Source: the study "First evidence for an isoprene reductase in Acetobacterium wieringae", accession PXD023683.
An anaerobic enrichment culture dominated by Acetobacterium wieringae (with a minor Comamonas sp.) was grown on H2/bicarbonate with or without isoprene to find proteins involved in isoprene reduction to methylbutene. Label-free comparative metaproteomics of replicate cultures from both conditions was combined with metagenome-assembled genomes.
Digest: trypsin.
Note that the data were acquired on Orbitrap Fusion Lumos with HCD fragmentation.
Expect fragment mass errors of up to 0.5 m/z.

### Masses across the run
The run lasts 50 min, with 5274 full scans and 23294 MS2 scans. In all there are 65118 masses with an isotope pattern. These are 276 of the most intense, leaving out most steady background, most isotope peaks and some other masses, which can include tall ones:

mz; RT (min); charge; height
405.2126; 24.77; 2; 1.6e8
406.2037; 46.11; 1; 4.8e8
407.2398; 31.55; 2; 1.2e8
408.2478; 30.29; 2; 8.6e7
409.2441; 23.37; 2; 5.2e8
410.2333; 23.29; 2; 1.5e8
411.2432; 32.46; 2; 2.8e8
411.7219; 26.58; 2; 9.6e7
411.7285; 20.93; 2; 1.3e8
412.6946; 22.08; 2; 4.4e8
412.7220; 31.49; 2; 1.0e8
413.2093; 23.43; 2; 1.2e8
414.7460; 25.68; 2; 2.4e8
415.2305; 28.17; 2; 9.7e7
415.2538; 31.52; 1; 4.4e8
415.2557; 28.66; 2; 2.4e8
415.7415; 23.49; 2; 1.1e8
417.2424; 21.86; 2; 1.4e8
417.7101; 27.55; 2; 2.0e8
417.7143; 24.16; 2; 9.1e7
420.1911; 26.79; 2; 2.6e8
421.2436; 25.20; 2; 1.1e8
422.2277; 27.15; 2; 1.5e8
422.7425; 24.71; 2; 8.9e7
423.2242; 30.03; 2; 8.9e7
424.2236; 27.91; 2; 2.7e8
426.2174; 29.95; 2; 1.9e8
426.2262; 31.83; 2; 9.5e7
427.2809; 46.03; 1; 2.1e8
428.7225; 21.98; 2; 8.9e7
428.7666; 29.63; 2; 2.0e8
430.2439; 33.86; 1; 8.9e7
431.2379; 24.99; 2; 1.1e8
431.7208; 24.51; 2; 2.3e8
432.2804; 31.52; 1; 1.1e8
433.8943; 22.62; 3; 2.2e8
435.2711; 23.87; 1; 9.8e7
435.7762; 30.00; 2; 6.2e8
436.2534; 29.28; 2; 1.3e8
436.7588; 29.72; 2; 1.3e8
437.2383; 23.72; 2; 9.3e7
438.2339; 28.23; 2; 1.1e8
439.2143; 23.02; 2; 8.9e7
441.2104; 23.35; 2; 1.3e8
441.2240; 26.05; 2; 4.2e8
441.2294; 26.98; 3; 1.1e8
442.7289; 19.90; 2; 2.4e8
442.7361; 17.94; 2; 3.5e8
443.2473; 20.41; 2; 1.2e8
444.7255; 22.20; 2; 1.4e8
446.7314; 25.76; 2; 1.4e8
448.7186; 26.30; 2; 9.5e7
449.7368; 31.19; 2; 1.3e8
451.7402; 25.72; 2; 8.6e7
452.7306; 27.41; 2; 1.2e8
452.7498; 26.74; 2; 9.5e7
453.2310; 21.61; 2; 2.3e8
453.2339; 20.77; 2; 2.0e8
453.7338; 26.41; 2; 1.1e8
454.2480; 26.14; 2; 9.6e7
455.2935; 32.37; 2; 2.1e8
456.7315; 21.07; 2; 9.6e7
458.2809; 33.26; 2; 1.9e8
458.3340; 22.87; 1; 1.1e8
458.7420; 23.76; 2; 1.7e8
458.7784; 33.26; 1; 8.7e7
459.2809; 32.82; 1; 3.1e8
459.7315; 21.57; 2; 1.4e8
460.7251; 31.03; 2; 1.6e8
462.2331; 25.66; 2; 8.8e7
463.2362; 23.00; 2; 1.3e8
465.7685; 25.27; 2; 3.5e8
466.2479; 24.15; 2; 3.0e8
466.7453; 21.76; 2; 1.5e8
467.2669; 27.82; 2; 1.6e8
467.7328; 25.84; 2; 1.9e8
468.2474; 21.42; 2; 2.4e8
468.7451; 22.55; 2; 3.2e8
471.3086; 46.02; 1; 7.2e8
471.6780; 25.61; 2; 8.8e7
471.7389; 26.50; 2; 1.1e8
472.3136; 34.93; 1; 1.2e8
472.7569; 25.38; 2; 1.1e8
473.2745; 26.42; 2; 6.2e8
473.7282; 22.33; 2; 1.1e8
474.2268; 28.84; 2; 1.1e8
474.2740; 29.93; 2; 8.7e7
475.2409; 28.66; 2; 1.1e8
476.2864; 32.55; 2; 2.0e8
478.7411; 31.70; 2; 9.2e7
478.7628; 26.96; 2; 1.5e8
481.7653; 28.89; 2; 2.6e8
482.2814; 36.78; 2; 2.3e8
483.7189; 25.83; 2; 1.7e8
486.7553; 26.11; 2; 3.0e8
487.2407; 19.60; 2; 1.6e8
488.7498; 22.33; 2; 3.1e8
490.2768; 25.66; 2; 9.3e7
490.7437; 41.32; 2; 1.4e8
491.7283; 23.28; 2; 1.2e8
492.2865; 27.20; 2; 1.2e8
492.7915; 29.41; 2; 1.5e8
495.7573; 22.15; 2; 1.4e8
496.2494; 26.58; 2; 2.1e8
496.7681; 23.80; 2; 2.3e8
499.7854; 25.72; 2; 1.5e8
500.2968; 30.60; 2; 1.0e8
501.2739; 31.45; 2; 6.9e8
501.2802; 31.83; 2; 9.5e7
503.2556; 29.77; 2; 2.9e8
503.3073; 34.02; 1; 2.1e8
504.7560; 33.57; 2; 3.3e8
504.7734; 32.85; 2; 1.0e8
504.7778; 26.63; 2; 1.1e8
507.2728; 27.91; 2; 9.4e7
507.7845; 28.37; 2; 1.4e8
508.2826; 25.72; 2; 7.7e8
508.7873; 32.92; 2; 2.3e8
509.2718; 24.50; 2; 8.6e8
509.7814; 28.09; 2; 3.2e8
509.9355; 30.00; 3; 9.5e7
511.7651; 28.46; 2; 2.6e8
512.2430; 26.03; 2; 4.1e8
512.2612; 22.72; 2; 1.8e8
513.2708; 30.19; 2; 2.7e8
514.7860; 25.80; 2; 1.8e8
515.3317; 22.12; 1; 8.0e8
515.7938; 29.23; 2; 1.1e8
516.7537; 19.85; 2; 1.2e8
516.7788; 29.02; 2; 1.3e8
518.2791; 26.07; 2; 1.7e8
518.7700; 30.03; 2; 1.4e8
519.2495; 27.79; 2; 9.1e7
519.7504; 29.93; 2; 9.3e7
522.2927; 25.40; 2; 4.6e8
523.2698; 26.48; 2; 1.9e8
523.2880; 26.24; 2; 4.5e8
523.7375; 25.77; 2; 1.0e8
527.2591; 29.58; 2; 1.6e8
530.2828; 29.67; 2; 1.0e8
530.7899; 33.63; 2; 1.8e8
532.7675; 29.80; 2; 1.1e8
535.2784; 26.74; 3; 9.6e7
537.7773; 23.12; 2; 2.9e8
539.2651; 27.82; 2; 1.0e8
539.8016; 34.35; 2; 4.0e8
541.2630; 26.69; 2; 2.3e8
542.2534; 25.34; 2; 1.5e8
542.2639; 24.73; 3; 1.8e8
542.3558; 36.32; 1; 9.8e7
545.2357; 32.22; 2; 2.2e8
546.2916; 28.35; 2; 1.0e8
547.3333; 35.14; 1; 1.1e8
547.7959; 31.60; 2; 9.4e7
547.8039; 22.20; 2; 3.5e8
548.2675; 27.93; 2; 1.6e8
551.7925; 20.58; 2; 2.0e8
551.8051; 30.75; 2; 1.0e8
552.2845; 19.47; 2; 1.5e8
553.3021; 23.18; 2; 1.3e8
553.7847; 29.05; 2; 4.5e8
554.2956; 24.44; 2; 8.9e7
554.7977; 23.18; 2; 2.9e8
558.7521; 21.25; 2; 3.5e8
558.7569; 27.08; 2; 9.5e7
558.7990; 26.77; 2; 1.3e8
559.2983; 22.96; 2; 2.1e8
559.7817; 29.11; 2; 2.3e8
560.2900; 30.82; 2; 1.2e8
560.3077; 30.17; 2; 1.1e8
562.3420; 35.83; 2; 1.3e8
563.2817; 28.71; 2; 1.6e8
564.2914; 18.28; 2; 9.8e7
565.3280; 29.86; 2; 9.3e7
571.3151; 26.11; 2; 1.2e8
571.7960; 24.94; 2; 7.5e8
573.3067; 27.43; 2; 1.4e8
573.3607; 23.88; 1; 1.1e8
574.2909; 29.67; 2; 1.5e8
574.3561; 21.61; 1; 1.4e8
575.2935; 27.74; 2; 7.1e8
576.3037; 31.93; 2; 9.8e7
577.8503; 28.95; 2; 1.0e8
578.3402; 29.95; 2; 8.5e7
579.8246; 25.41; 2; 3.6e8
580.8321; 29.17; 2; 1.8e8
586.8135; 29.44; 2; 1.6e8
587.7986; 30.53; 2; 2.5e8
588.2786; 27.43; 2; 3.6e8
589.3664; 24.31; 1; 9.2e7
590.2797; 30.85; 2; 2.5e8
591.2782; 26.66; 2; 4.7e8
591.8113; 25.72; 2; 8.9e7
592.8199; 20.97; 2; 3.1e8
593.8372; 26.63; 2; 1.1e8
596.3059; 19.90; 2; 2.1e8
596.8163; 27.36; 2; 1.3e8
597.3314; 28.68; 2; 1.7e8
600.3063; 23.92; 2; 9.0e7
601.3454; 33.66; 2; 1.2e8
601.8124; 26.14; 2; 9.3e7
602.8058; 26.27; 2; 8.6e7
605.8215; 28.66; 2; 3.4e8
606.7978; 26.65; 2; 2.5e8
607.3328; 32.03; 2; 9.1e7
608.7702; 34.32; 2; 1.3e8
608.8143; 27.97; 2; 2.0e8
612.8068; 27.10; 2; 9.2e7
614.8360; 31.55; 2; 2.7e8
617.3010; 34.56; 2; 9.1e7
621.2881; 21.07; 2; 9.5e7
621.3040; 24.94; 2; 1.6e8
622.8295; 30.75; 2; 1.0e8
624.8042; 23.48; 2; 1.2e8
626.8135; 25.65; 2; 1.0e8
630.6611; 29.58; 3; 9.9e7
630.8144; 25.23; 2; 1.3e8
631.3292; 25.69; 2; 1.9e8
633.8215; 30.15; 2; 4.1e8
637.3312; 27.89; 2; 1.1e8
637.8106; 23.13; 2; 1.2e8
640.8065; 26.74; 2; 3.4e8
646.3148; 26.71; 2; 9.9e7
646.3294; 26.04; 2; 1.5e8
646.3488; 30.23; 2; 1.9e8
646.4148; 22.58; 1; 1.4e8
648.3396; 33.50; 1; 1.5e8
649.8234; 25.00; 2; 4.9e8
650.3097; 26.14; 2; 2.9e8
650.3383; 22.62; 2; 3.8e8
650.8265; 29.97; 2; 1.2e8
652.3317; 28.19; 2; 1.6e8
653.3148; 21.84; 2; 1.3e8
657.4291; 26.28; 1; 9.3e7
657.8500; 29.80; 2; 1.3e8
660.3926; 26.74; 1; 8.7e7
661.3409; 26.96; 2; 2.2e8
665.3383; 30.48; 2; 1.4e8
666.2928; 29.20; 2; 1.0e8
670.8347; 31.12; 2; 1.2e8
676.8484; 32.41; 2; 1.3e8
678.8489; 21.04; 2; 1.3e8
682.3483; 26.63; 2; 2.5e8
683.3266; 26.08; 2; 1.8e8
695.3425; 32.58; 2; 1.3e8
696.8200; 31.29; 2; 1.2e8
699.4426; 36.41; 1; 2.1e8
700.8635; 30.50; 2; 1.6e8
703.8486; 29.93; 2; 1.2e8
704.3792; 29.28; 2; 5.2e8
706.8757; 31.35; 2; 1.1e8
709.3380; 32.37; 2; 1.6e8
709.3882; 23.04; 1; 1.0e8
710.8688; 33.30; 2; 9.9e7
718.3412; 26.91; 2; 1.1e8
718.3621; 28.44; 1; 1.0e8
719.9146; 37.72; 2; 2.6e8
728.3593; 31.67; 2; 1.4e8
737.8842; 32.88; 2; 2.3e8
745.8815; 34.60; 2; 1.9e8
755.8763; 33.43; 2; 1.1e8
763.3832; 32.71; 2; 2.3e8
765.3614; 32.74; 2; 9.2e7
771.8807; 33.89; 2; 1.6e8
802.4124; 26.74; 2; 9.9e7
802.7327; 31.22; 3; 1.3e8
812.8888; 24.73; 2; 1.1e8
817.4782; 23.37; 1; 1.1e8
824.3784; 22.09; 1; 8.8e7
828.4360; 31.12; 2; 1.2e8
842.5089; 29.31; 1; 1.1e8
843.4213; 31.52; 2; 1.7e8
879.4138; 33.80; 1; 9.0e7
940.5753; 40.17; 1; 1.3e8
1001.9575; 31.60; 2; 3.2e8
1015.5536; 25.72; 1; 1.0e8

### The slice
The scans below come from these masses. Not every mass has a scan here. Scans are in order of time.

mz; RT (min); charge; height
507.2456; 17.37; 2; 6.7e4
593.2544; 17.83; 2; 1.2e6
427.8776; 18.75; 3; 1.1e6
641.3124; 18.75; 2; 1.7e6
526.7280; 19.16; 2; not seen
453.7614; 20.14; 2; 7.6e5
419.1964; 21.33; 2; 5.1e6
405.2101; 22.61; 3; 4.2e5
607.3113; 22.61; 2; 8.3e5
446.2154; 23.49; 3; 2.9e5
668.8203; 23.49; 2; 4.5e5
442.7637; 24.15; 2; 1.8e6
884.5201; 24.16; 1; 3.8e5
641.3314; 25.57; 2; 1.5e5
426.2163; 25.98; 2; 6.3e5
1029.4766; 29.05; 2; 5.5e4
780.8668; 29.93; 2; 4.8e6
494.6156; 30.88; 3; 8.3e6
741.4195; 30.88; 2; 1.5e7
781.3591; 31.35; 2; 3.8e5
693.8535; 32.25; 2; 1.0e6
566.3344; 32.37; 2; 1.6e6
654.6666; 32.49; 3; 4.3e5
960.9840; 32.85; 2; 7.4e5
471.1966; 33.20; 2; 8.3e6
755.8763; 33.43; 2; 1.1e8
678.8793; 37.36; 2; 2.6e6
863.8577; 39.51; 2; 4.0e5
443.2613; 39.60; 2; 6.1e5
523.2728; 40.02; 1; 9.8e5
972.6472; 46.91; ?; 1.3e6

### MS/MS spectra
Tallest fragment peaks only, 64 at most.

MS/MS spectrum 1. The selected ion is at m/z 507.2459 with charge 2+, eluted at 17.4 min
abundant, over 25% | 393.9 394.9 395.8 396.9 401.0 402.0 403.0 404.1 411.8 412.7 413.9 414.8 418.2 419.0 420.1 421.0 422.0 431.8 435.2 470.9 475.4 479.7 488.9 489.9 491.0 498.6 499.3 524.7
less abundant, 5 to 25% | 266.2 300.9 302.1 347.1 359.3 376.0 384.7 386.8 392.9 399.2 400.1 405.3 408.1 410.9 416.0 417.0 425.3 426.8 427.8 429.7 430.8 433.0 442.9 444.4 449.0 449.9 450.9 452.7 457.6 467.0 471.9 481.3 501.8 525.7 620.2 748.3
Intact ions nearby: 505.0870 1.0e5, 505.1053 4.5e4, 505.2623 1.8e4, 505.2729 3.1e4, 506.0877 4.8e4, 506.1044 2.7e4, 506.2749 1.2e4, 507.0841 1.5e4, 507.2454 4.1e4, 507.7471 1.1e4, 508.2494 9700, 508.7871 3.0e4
Possible identities: none found

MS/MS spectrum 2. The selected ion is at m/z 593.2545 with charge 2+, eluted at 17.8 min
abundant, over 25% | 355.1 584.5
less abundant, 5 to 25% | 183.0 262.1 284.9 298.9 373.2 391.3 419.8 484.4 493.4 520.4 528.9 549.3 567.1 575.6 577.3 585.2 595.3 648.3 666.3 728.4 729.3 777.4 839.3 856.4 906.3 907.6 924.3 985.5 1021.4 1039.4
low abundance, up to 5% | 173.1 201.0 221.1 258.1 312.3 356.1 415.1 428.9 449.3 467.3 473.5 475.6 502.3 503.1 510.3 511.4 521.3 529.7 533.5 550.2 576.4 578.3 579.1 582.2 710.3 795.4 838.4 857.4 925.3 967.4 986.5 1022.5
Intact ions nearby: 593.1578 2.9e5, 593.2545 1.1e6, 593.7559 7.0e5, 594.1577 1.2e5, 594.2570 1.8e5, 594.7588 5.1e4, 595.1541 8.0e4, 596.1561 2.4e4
Possible identities:
- EAEQHAEEDK: confident, 99%
What each peak is: 584.5 (p-H2O++), 728.4 (y6), 484.4 (y8-H2O++), 262.1 (y2), 528.9 (y9++), 419.8 (y7-H2O++), 577.3 (b5-H2O), 985.5 (y8), 1021.4 (b9-H2O), 729.3 (y6 iso1), 924.3 (b8), 493.4 (y8++), 906.3 (b8-H2O), 373.2 (y3-H2O), 856.4 (y7), 666.3 (b6), 391.3 (y3), 839.3 (y7-NH3), 777.4 (b7-H2O), 648.3 (b6-H2O), 595.3 (b5), 201.0 (b2), 428.9 (y7++), 967.4 (y8-H2O), 986.5 (y8 iso1), 173.1 (a2), 312.3 (b3-H2O), 838.4 (y7-H2O), 795.4 (b7), 857.4 (y7 iso1), 925.3 (b8 iso1), 1022.5 (b9-H2O iso1), 502.3 (y4-H2O), 710.3 (y6-H2O)

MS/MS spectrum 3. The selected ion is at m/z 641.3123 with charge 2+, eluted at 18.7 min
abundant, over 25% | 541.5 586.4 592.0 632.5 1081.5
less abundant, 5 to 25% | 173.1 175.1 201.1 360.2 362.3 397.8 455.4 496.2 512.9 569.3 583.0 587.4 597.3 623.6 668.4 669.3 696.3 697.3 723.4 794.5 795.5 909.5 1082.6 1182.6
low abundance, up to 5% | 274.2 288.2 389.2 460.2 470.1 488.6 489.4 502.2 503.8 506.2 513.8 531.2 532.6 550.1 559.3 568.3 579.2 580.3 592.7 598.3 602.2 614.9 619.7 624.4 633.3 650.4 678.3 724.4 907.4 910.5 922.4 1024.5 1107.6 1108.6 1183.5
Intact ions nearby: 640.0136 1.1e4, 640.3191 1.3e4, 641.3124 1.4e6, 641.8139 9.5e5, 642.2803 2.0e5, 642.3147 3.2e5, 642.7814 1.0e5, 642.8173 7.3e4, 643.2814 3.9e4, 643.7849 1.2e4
Possible identities:
- VTGDDAHPEGKR: confident, 99%
What each peak is: 586.4 (y5), 592.0 (y11++), 541.5 (y10++), 1081.5 (y10), 632.5 (p-H2O++), 723.4 (y6), 696.3 (b7), 587.4 (y5 iso1), 668.4 (a7), 455.4 (y8++), 794.5 (y7), 1082.6 (y10 iso1), 175.1 (y1), 909.5 (y8), 360.2 (y3), 583.0 (y11-H2O++), 173.1 (a2), 362.3 (y6++), 1182.6 (y11), 201.1 (b2), 569.3 (y5-NH3), 697.3 (b7 iso1), 512.9 (y9++), 795.5 (y7 iso1), 460.2 (a5), 1107.6 (b11), 724.4 (y6 iso1), 559.3 (b6), 1024.5 (y9), 922.4 (b9), 678.3 (b7-H2O), 1183.5 (y11 iso1), 568.3 (y5-H2O), 531.2 (a6), 910.5 (y8 iso1), 1108.6 (b11 iso1)

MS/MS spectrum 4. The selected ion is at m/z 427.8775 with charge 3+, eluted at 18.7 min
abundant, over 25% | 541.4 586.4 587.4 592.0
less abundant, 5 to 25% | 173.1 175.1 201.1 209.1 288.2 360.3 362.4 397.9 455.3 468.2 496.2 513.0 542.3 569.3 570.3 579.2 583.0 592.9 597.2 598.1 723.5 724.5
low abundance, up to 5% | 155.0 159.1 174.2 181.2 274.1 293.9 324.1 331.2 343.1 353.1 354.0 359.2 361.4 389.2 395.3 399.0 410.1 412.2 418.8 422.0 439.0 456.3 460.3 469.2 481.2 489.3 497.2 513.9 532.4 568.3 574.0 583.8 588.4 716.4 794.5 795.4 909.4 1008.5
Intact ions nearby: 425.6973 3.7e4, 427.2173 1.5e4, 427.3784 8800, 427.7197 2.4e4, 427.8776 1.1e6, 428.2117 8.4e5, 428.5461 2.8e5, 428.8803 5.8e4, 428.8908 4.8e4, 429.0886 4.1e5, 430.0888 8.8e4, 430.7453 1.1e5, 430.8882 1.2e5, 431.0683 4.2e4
The same neutral mass as scan 3, at another charge and at about the same time. Recurring here: scan 3's y6, y6++, y7, y8, y8++, y9++, y10++ and y11++.
Possible identities:
- VTGDDAHPEGKR: confident, 99%
What each peak is: 586.4 (y5), 592.0 (y11++), 541.4 (y10++), 587.4 (y5 iso1), 173.1 (a2), 362.4 (y6++), 723.5 (y6), 569.3 (y5-NH3), 583.0 (y11-H2O++), 397.9 (y7++), 455.3 (y8++), 513.0 (y9++), 175.1 (y1), 360.3 (y3), 201.1 (b2), 570.3 (y5-NH3 iso1), 724.5 (y6 iso1), 489.3 (y4), 794.5 (y7), 293.9 (y5++), 460.3 (a5), 795.4 (y7 iso1), 909.4 (y8), 481.2 (b10-H2O++), 361.4 (y3 iso1)

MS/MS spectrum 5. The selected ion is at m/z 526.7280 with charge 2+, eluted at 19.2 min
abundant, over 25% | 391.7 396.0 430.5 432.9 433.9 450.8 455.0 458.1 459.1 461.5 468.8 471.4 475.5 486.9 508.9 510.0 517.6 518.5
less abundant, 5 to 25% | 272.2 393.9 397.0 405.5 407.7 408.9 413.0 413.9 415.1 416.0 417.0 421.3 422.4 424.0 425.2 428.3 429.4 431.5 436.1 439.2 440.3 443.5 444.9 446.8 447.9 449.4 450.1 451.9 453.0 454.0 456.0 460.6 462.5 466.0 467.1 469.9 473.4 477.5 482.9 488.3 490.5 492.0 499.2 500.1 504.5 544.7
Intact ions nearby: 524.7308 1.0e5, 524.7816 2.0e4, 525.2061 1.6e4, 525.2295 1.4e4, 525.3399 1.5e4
Possible identities: unknown

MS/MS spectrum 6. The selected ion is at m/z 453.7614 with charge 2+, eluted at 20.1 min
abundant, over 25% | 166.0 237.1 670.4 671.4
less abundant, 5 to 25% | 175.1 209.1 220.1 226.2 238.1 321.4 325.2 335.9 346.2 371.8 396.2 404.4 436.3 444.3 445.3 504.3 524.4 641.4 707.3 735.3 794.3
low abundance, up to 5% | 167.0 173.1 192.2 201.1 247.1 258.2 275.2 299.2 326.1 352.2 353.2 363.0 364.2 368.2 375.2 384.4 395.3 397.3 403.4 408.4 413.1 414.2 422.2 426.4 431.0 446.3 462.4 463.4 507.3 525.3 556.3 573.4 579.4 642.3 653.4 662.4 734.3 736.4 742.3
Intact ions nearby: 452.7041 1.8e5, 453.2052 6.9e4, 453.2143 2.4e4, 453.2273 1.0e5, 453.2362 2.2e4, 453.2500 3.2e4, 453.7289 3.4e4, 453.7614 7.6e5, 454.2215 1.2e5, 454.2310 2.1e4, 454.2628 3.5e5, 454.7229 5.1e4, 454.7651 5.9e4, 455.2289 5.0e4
Possible identities:
- VHPQVAQK: confident, 99%
What each peak is: 670.4 (y6), 237.1 (b2), 671.4 (y6 iso1), 209.1 (a2), 404.4 (y7++), 346.2 (y3), 335.9 (y6++), 444.3 (b4-H2O), 275.2 (y2), 653.4 (y6-NH3), 573.4 (y5), 462.4 (b4), 742.3 (b7-H2O)

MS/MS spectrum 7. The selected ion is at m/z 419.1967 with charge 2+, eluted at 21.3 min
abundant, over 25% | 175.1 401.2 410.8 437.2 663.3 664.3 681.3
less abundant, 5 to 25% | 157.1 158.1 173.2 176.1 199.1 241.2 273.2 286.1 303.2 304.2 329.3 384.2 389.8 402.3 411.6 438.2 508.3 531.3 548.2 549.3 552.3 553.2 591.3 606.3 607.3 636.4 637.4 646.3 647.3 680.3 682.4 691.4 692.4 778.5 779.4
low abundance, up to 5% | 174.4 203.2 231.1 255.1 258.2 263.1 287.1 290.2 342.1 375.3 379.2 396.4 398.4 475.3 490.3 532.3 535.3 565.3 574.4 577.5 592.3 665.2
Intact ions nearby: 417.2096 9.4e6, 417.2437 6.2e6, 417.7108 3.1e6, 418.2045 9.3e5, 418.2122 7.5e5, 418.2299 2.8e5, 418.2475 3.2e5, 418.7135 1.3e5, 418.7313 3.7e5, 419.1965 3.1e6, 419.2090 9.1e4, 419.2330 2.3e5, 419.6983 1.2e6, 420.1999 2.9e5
Possible identities:
- TGNGAFDR: tentative, 55%
- something unlisted: tentative, 45%
What each peak is: 175.1 (y1), 663.3 (b7), 401.2 (b5), 437.2 (y3), 664.3 (b7 iso1), 646.3 (b7-NH3), 402.3 (b5 iso1), 548.2 (b6), 158.1 (y1-NH3), 384.2 (b5-NH3), 438.2 (y3 iso1), 647.3 (b7-NH3 iso1), 273.2 (b3), 549.3 (b6 iso1), 531.3 (b6-NH3), 508.3 (y4), 157.1 (y1-H2O), 490.3 (y4-H2O), 565.3 (y5), 290.2 (y2), 255.1 (b3-H2O)

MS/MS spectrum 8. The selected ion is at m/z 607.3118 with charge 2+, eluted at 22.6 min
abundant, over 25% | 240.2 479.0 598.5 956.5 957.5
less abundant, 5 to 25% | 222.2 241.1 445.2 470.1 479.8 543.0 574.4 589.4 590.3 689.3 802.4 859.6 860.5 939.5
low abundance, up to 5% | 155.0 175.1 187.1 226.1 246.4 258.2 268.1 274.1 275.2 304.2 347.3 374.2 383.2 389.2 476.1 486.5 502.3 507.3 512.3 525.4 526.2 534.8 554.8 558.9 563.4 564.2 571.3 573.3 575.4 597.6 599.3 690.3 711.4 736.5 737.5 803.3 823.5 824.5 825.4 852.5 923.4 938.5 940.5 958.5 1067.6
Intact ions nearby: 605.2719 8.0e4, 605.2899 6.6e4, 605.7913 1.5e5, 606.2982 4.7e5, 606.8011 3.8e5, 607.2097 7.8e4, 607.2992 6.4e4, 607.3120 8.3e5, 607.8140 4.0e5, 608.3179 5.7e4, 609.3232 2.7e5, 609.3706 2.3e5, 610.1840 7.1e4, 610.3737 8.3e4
Possible identities:
- EKPGIDEAQAR: confident, 99%
What each peak is: 479.0 (y9++), 956.5 (y9), 957.5 (y9 iso1), 598.5 (p-H2O++), 240.2 (b2-H2O), 689.3 (y6), 859.6 (y8), 543.0 (y10++), 574.4 (y5), 860.5 (y8 iso1), 939.5 (y9-NH3), 802.4 (y7), 445.2 (y4), 690.3 (y6 iso1), 938.5 (y9-H2O), 175.1 (y1), 507.3 (b5-H2O), 258.2 (b2), 525.4 (b5), 575.4 (y5 iso1), 1067.6 (y10-NH3), 803.3 (y7 iso1), 374.2 (y3)

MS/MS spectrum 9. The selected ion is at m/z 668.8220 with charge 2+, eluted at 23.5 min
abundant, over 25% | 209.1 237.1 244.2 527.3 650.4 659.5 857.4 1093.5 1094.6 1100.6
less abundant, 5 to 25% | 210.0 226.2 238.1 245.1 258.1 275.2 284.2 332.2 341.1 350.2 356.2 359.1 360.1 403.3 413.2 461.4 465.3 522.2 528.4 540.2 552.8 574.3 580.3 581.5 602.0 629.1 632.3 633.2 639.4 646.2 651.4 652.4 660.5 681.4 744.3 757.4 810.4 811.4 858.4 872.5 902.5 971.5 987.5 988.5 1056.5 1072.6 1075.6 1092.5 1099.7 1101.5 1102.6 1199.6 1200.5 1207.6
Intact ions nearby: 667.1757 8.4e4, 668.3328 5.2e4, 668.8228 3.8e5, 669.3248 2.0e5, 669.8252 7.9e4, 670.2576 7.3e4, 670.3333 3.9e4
Possible identities:
- HVIDN[+0.9840]TEPADPK: confident, 99%
What each peak is: 244.2 (y2), 237.1 (b2), 1093.5 (b10), 209.1 (a2), 1100.6 (y10), 527.3 (y5), 1094.6 (b10 iso1), 659.5 (p-H2O++), 332.2 (b3-H2O), 1101.5 (y10 iso1), 810.4 (b7), 580.3 (b5), 226.2 (y2-H2O), 757.4 (y7), 987.5 (y9), 465.3 (b4), 350.2 (b3), 528.4 (y5 iso1), 341.1 (y3-H2O or b6++), 1075.6 (b10-H2O), 872.5 (y8), 1199.6 (y11), 681.4 (b6), 413.2 (y4-NH3), 811.4 (b7 iso1), 988.5 (y9 iso1)

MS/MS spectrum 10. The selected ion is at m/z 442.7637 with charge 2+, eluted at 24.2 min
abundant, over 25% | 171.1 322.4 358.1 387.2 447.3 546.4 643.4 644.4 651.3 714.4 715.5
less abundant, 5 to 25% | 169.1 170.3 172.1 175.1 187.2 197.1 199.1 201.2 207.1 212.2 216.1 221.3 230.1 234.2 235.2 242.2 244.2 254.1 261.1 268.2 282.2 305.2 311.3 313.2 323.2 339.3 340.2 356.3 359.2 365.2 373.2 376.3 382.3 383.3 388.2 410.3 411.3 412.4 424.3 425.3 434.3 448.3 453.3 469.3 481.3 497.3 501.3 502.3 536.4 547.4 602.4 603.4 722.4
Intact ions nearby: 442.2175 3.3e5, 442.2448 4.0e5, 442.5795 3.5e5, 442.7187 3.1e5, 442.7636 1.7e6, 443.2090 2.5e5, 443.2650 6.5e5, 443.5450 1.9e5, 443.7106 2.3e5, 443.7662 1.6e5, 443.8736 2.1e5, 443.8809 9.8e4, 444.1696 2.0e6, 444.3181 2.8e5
Possible identities:
- AVAPVAAASK: confident, 99%
What each peak is: 322.4 (y7++), 643.4 (y7), 171.1 (b2), 714.4 (y8), 447.3 (y5), 546.4 (y6), 715.5 (y8 iso1), 644.4 (y7 iso1), 339.3 (b4), 376.3 (y4), 242.2 (b3), 305.2 (y3), 547.4 (y6 iso1), 448.3 (y5 iso1), 234.2 (y2), 311.3 (a4), 216.1 (y2-H2O)

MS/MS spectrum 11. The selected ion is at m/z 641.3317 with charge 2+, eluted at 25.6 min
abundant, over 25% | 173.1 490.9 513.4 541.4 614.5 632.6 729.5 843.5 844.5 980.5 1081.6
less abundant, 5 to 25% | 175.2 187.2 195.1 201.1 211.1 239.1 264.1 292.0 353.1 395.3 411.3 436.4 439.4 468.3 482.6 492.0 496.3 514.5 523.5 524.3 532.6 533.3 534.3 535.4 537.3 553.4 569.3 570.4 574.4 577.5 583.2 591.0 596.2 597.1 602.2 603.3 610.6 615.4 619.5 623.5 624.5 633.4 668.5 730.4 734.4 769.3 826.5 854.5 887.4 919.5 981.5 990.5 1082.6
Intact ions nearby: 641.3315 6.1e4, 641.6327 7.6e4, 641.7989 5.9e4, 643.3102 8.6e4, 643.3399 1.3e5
Possible identities:
- TVTHNDTPQIR: confident, 99%
What each peak is: 843.5 (y7), 490.9 (y8++), 541.4 (y9++), 614.5 (y5), 844.5 (y7 iso1), 729.5 (y6), 173.1 (a2), 980.5 (y8), 1081.6 (y9), 632.6 (p-H2O++), 513.4 (y4), 532.6 (y9-H2O++), 201.1 (b2), 1082.6 (y9 iso1), 175.2 (y1), 496.3 (y4-NH3), 591.0 (y10++), 615.4 (y5 iso1), 439.4 (b4), 981.5 (y8 iso1), 826.5 (y7-NH3), 535.4 (b5-H2O), 514.5 (y4 iso1), 769.3 (b7), 668.5 (b6), 411.3 (a4), 730.4 (y6 iso1), 553.4 (b5)

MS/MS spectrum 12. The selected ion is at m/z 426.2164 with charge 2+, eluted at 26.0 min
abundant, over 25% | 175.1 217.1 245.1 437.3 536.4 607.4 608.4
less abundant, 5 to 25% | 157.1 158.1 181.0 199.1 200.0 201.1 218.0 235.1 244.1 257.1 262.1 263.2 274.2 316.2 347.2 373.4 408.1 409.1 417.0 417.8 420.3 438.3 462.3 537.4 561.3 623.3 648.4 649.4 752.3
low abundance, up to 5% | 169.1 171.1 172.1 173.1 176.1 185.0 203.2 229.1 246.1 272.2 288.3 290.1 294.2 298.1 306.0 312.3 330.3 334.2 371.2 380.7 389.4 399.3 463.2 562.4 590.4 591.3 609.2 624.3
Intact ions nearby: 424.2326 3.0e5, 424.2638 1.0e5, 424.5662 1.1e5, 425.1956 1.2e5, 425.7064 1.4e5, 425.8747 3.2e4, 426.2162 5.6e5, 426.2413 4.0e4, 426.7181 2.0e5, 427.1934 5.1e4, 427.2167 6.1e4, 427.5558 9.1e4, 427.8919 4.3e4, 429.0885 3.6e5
Possible identities:
- DEAVYVR: confident, 98%
What each peak is: 607.4 (y5), 217.1 (a2), 437.3 (y3), 245.1 (b2), 536.4 (y4), 175.1 (y1), 608.4 (y5 iso1), 537.4 (y4 iso1), 316.2 (b3), 438.3 (y3 iso1), 420.3 (y3-NH3), 274.2 (y2), 158.1 (y1-NH3), 590.4 (y5-NH3), 298.1 (b3-H2O)

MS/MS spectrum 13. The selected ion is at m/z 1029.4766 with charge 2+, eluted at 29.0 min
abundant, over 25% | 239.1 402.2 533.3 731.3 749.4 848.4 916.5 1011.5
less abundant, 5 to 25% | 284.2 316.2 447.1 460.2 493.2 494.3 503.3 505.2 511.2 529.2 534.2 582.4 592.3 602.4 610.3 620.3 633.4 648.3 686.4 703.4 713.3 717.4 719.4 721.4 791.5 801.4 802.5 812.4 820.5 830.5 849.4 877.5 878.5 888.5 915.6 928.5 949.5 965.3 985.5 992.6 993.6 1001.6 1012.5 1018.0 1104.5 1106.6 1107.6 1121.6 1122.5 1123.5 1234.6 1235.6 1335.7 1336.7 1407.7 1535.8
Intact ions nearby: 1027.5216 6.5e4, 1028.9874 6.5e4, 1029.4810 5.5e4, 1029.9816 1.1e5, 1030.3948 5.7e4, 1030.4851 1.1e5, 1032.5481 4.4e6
Possible identities: none found

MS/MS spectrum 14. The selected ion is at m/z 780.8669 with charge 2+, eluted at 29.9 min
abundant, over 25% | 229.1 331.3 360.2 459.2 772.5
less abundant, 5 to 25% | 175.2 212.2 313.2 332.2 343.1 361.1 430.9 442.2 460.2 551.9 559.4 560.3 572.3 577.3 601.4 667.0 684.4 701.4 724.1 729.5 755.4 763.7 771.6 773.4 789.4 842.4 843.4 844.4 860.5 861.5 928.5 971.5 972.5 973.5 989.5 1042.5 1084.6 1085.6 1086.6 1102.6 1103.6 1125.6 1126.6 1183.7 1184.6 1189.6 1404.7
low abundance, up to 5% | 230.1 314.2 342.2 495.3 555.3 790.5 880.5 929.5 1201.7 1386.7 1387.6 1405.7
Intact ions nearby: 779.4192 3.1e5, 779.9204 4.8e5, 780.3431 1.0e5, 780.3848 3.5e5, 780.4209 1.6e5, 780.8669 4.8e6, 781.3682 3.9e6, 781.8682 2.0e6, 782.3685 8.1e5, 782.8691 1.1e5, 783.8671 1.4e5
Possible identities:
- NNMVIEAPDMDRR: confident, 99%
What each peak is: 360.2 (b3), 331.3 (y2), 229.1 (b2), 459.2 (b4), 1085.6 (y9-NH3), 860.5 (y7), 430.9 (y7++), 577.3 (y4), 972.5 (y8-NH3), 175.2 (y1), 843.4 (y7-NH3), 1102.6 (y9), 789.4 (y6), 667.0 (y11++), 989.5 (y8), 551.9 (y9++), 701.4 (b6), 1084.6 (y9-H2O), 559.4 (y4-H2O), 1184.6 (y10-NH3), 343.1 (b3-NH3), 842.4 (y7-H2O), 861.5 (y7 iso1), 724.1 (y12++), 442.2 (b4-NH3), 460.2 (b4 iso1), 973.5 (y8-NH3 iso1), 971.5 (y8-H2O), 601.4 (y10++), 1086.6 (y9-NH3 iso1), 755.4 (b7-NH3), 313.2 (y2-H2O), 572.3 (b5), 361.1 (b3 iso1), 212.2 (b2-NH3), 1183.7 (y10-H2O), 844.4 (y7-NH3 iso1), 1103.6 (y9 iso1), 684.4 (b6-NH3), 1201.7 (y10), 1386.7 (b12), 495.3 (y8++), 342.2 (b3-H2O), 1387.6 (b12 iso1), 555.3 (b5-NH3), 790.5 (y6 iso1)

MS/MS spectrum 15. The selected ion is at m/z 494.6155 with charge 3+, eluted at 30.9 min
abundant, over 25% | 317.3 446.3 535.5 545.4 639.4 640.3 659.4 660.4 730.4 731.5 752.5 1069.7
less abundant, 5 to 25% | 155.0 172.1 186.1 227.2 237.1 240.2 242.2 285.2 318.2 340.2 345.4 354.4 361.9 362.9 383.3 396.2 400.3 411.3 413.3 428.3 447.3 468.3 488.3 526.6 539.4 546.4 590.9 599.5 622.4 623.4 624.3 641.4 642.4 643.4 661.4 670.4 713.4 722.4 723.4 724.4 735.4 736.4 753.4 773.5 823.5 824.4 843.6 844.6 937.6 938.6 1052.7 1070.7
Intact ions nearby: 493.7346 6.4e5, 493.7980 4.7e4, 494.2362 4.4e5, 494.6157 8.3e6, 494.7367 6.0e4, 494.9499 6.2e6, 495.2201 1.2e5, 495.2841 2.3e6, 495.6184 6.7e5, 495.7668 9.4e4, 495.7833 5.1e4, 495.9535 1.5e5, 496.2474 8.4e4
Possible identities:
- GNLKPEIANVEGLK: confident, 99%
What each peak is: 659.4 (y6), 639.4 (b6), 730.4 (y7), 752.5 (b7), 446.3 (y4), 660.4 (y6 iso1), 545.4 (y5), 317.3 (y3), 640.3 (b6 iso1), 731.5 (y7 iso1), 1069.7 (y10), 535.5 (y10++), 753.4 (b7 iso1), 599.5 (y11++), 642.4 (y6-NH3), 396.2 (b4-NH3), 622.4 (b6-NH3), 172.1 (b2), 735.4 (b7-NH3), 1070.7 (y10 iso1), 428.3 (y4-H2O), 285.2 (b3), 447.3 (y4 iso1), 823.5 (b8), 843.6 (y8), 937.6 (b9), 546.4 (y5 iso1), 413.3 (b4), 242.2 (y2-H2O), 736.4 (b7-NH3 iso1), 400.3 (y11+++), 1052.7 (y10-NH3), 623.4 (b6-NH3 iso1), 938.6 (b9 iso1), 844.6 (y8 iso1), 643.4 (y6-NH3 iso1)

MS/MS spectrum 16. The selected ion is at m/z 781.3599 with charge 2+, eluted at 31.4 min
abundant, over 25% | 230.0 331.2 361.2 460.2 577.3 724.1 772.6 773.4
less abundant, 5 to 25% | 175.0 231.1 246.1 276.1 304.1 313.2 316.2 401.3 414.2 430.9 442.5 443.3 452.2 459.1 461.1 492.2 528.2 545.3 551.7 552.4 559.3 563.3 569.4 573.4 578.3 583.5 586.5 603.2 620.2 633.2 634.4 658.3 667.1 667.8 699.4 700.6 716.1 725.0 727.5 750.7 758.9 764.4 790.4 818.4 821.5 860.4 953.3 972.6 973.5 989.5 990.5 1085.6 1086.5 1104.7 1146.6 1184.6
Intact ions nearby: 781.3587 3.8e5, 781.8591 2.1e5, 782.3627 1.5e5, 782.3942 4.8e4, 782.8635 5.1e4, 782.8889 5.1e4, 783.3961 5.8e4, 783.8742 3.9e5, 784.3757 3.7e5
Against scan 14, this peptide measures about 0.99 Da heavier. The peaks in common include scan 14's y2, y4, y7, y7++, y8 and y12++.
Possible identities:
- N[+0.9840]NMVIEAPDMDRR: leaning, 75%
- NN[+0.9840]MVIEAPDMDRR: doubtful, 25%
Same sequence; the site is what is uncertain.
What each peak is (best match): 724.1 (y12++), 331.2 (y2), 772.6 (p-H2O++), 230.0 (b2), 460.2 (b4), 361.2 (b3), 577.3 (y4), 430.9 (y7++), 989.5 (y8), 573.4 (b5), 559.3 (y4-H2O), 313.2 (y2-H2O), 1184.6 (y10-NH3), 461.1 (b4 iso1), 990.5 (y8 iso1), 545.3 (a5), 860.4 (y7), 578.3 (y4 iso1)

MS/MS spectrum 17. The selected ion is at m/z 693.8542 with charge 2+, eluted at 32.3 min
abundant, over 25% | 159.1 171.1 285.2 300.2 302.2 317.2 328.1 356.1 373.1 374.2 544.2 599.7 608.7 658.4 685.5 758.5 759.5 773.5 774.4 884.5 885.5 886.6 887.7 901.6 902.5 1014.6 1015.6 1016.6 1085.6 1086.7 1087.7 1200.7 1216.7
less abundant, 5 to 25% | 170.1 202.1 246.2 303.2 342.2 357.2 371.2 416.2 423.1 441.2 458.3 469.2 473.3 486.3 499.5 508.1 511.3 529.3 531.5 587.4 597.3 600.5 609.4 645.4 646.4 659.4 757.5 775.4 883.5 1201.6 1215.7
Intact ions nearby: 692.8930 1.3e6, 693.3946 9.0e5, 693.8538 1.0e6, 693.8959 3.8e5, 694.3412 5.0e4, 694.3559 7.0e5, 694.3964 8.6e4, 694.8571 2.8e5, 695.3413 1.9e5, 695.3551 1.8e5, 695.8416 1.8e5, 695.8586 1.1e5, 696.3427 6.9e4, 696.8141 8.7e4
Possible identities:
- WDALQDANGVAVK: confident, 99%
What each peak is: 901.6 (y9), 373.1 (b3), 302.2 (b2), 773.5 (y8), 658.4 (y7), 1085.6 (y11), 1014.6 (y10), 1086.7 (y11 iso1), 1200.7 (y12), 902.5 (y9 iso1), 317.2 (y3), 374.2 (b3 iso1), 774.4 (y8 iso1), 300.2 (y3-NH3), 473.3 (y5), 659.4 (y7 iso1), 587.4 (y6), 1201.6 (y12 iso1), 486.3 (b4), 246.2 (y2), 458.3 (a4), 883.5 (y9-H2O), 416.2 (y4), 597.3 (b5-NH3)

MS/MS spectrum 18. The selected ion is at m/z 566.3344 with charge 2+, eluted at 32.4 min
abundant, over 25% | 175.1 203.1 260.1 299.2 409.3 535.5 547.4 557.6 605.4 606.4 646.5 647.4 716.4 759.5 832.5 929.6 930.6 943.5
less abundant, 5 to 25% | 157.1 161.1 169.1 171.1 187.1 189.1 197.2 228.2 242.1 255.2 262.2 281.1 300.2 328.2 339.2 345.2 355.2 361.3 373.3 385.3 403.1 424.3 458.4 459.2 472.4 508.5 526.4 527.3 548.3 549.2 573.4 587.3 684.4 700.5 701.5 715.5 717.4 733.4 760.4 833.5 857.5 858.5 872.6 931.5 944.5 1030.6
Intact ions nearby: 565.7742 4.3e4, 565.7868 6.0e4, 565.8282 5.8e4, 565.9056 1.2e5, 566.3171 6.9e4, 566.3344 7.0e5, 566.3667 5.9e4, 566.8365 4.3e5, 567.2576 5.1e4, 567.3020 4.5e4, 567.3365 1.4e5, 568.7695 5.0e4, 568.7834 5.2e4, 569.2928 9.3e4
Possible identities:
- TTGLIVGETIK: confident, 99%
What each peak is: 929.6 (y9), 759.5 (y7), 646.5 (y6), 930.6 (y9 iso1), 547.4 (y5), 175.1 (a2), 557.6 (p-H2O++), 260.1 (b3), 203.1 (b2), 647.4 (y6 iso1), 760.4 (y7 iso1), 242.1 (b3-H2O), 345.2 (a4), 373.3 (b4), 548.3 (y5 iso1), 872.6 (y8), 361.3 (y3), 355.2 (b4-H2O), 458.4 (a5), 1030.6 (y10)

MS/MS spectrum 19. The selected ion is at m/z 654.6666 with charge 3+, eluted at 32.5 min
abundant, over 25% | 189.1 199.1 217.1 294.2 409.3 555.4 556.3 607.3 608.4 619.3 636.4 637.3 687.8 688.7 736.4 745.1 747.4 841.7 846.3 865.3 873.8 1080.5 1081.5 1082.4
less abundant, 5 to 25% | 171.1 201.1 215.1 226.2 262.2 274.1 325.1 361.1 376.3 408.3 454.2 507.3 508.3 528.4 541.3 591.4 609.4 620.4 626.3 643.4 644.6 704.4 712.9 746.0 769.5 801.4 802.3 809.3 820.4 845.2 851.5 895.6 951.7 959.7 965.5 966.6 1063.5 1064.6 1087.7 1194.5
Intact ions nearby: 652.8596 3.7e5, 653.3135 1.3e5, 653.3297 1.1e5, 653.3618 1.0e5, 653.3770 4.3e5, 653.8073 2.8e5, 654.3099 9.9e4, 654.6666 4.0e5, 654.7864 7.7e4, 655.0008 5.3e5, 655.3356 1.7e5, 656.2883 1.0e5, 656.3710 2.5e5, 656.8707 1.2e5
Possible identities:
- SEGSLNSAEQLVKPLDM[+15.9949]K: confident, 99%
What each peak is: 189.1 (a2), 745.1 (y13++), 217.1 (b2), 619.3 (y5), 873.8 (y16++), 294.2 (y2), 846.3 (y7), 747.4 (y6), 409.3 (y3), 687.8 (y12++), 620.4 (y5 iso1), 959.7 (y8), 361.1 (b4), 801.4 (y14++), 845.2 (y15++), 274.1 (b3), 1087.7 (y9)

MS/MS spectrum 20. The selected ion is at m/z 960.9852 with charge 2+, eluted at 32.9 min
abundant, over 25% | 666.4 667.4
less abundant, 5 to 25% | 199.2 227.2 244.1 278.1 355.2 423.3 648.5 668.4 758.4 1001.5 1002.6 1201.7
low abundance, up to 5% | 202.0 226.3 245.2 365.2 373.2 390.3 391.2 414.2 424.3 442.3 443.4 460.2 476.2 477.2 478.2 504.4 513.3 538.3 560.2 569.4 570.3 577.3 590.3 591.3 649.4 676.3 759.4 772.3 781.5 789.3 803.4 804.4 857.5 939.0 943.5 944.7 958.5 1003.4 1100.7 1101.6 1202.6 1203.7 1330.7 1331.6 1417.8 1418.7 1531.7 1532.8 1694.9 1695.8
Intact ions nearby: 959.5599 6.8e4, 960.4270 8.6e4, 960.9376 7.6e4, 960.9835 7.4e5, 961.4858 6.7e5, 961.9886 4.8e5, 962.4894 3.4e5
Possible identities:
- LIYNSETVGYDPPVEPK: confident, 99%
What each peak is: 666.4 (y6), 667.4 (y6 iso1), 1001.5 (y9), 199.2 (a2), 244.1 (y2), 1002.6 (y9 iso1), 648.5 (y6-H2O), 1201.7 (y11), 355.2 (y3-H2O), 569.4 (y5), 1100.7 (y10), 1202.6 (y11 iso1), 1417.8 (y13), 373.2 (y3), 781.5 (y7), 1101.6 (y10 iso1), 1330.7 (y12), 1418.7 (y13 iso1), 390.3 (b3), 476.2 (a4), 1695.8 (y15 iso1), 1694.9 (y15), 1331.6 (y12 iso1), 570.3 (y5 iso1), 804.4 (b7-NH3), 226.3 (y2-H2O), 504.4 (b4), 803.4 (b7-H2O), 591.3 (b5)

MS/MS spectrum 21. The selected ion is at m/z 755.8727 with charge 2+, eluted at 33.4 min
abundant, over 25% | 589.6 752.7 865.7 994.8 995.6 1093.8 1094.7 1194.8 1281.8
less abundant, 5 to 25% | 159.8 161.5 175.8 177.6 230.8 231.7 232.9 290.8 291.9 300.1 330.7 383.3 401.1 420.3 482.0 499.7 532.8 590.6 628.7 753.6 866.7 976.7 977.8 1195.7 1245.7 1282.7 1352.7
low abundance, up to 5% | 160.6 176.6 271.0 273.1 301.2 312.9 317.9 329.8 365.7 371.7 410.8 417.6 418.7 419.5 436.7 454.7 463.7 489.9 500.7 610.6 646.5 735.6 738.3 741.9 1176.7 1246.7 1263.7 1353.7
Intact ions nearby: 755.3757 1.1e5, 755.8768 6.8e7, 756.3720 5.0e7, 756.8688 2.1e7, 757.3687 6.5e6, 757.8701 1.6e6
Possible identities:
- TGASTVELYGLEDR: confident, 99%
What each peak is: 994.8 (y8), 752.7 (y6), 1093.8 (y9), 865.7 (y7), 995.6 (y8 iso1), 589.6 (y5), 1194.8 (y10), 1281.8 (y11), 1094.7 (y9 iso1), 1195.7 (y10 iso1), 866.7 (y7 iso1), 1282.7 (y11 iso1), 753.6 (y6 iso1), 976.7 (y8-H2O), 590.6 (y5 iso1), 499.7 (b6-H2O), 628.7 (b7-H2O), 419.5 (y3), 500.7 (b6-H2O iso1), 1263.7 (y11-H2O), 646.5 (b7), 1176.7 (y10-H2O), 735.6 (y6-NH3)

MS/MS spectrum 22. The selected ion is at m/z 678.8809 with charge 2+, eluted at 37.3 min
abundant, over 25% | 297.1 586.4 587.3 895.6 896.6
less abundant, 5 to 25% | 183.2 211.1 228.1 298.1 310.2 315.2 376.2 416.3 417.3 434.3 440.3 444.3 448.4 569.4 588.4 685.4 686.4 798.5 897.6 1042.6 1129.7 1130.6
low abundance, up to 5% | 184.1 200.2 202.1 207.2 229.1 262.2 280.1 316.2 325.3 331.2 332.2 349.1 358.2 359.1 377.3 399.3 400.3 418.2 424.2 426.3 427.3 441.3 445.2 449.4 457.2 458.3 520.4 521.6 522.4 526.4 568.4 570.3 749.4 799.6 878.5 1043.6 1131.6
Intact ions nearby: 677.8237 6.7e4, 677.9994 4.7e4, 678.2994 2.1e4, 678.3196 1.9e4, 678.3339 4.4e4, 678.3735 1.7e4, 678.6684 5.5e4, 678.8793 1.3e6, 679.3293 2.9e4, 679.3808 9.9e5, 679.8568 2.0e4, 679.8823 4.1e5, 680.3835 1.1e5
Possible identities:
- LNSFPLVPINDK: confident, 99%
What each peak is: 586.4 (y5), 895.6 (y8), 896.6 (y8 iso1), 587.3 (y5 iso1), 297.1 (b3-H2O), 228.1 (b2), 315.2 (b3), 685.4 (y6), 211.1 (b2-NH3), 448.4 (y8++), 376.2 (y3), 1129.7 (y10), 686.4 (y6 iso1), 1042.6 (y9), 798.5 (y7), 1130.6 (y10 iso1), 444.3 (b4-H2O), 569.4 (y5-NH3), 434.3 (a4), 359.1 (y3-NH3), 568.4 (y5-H2O), 1043.6 (y9 iso1), 377.3 (y3 iso1), 799.6 (y7 iso1), 200.2 (a2), 878.5 (y8-NH3), 262.2 (y2), 570.3 (y5-NH3 iso1), 358.2 (y3-H2O)

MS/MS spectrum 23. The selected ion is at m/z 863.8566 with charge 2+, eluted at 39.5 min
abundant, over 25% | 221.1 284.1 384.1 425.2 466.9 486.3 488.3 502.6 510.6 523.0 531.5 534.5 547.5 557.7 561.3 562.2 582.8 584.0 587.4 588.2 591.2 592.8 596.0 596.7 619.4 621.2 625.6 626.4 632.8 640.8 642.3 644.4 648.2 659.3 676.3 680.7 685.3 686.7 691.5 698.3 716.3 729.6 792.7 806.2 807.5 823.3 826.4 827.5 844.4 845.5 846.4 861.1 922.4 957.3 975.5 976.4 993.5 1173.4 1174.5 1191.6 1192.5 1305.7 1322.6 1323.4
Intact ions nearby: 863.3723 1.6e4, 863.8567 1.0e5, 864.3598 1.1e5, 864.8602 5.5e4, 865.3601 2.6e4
Possible identities:
- EAQSGNEQMSEMLAAM: fairly confident, 90%
What each peak is: 587.4 (b6), 1191.6 (b11), 975.5 (b9), 1322.6 (b12), 221.1 (y2), 1323.4 (b12 iso1), 826.4 (b8-H2O), 844.4 (b8), 976.4 (b9 iso1), 1192.5 (b11 iso1), 716.3 (b7), 588.2 (b6 iso1), 993.5 (y9-H2O)

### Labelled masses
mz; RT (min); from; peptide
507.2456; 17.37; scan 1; unassigned
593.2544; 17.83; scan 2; EAEQHAEEDK
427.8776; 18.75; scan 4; VTGDDAHPEGKR
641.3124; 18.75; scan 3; VTGDDAHPEGKR
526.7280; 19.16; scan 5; unassigned
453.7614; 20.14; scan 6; VHPQVAQK
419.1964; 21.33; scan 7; TGNGAFDR (uncertain)
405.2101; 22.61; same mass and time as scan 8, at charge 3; EKPGIDEAQAR
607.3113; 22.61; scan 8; EKPGIDEAQAR
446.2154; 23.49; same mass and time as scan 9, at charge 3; HVIDN[+0.9840]TEPADPK
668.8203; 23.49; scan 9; HVIDN[+0.9840]TEPADPK
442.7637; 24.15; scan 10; AVAPVAAASK
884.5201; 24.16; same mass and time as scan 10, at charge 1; AVAPVAAASK
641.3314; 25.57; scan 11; TVTHNDTPQIR
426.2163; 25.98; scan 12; DEAVYVR
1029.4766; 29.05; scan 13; unassigned
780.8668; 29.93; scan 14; NNMVIEAPDMDRR
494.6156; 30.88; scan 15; GNLKPEIANVEGLK
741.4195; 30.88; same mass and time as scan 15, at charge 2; GNLKPEIANVEGLK
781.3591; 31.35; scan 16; N[+0.9840]NMVIEAPDMDRR (site uncertain)
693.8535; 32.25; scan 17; WDALQDANGVAVK
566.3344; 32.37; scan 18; TTGLIVGETIK
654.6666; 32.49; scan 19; SEGSLNSAEQLVKPLDM[+15.9949]K
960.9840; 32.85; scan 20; LIYNSETVGYDPPVEPK
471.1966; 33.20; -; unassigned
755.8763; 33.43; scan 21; TGASTVELYGLEDR
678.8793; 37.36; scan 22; LNSFPLVPINDK
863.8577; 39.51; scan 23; EAQSGNEQMSEMLAAM
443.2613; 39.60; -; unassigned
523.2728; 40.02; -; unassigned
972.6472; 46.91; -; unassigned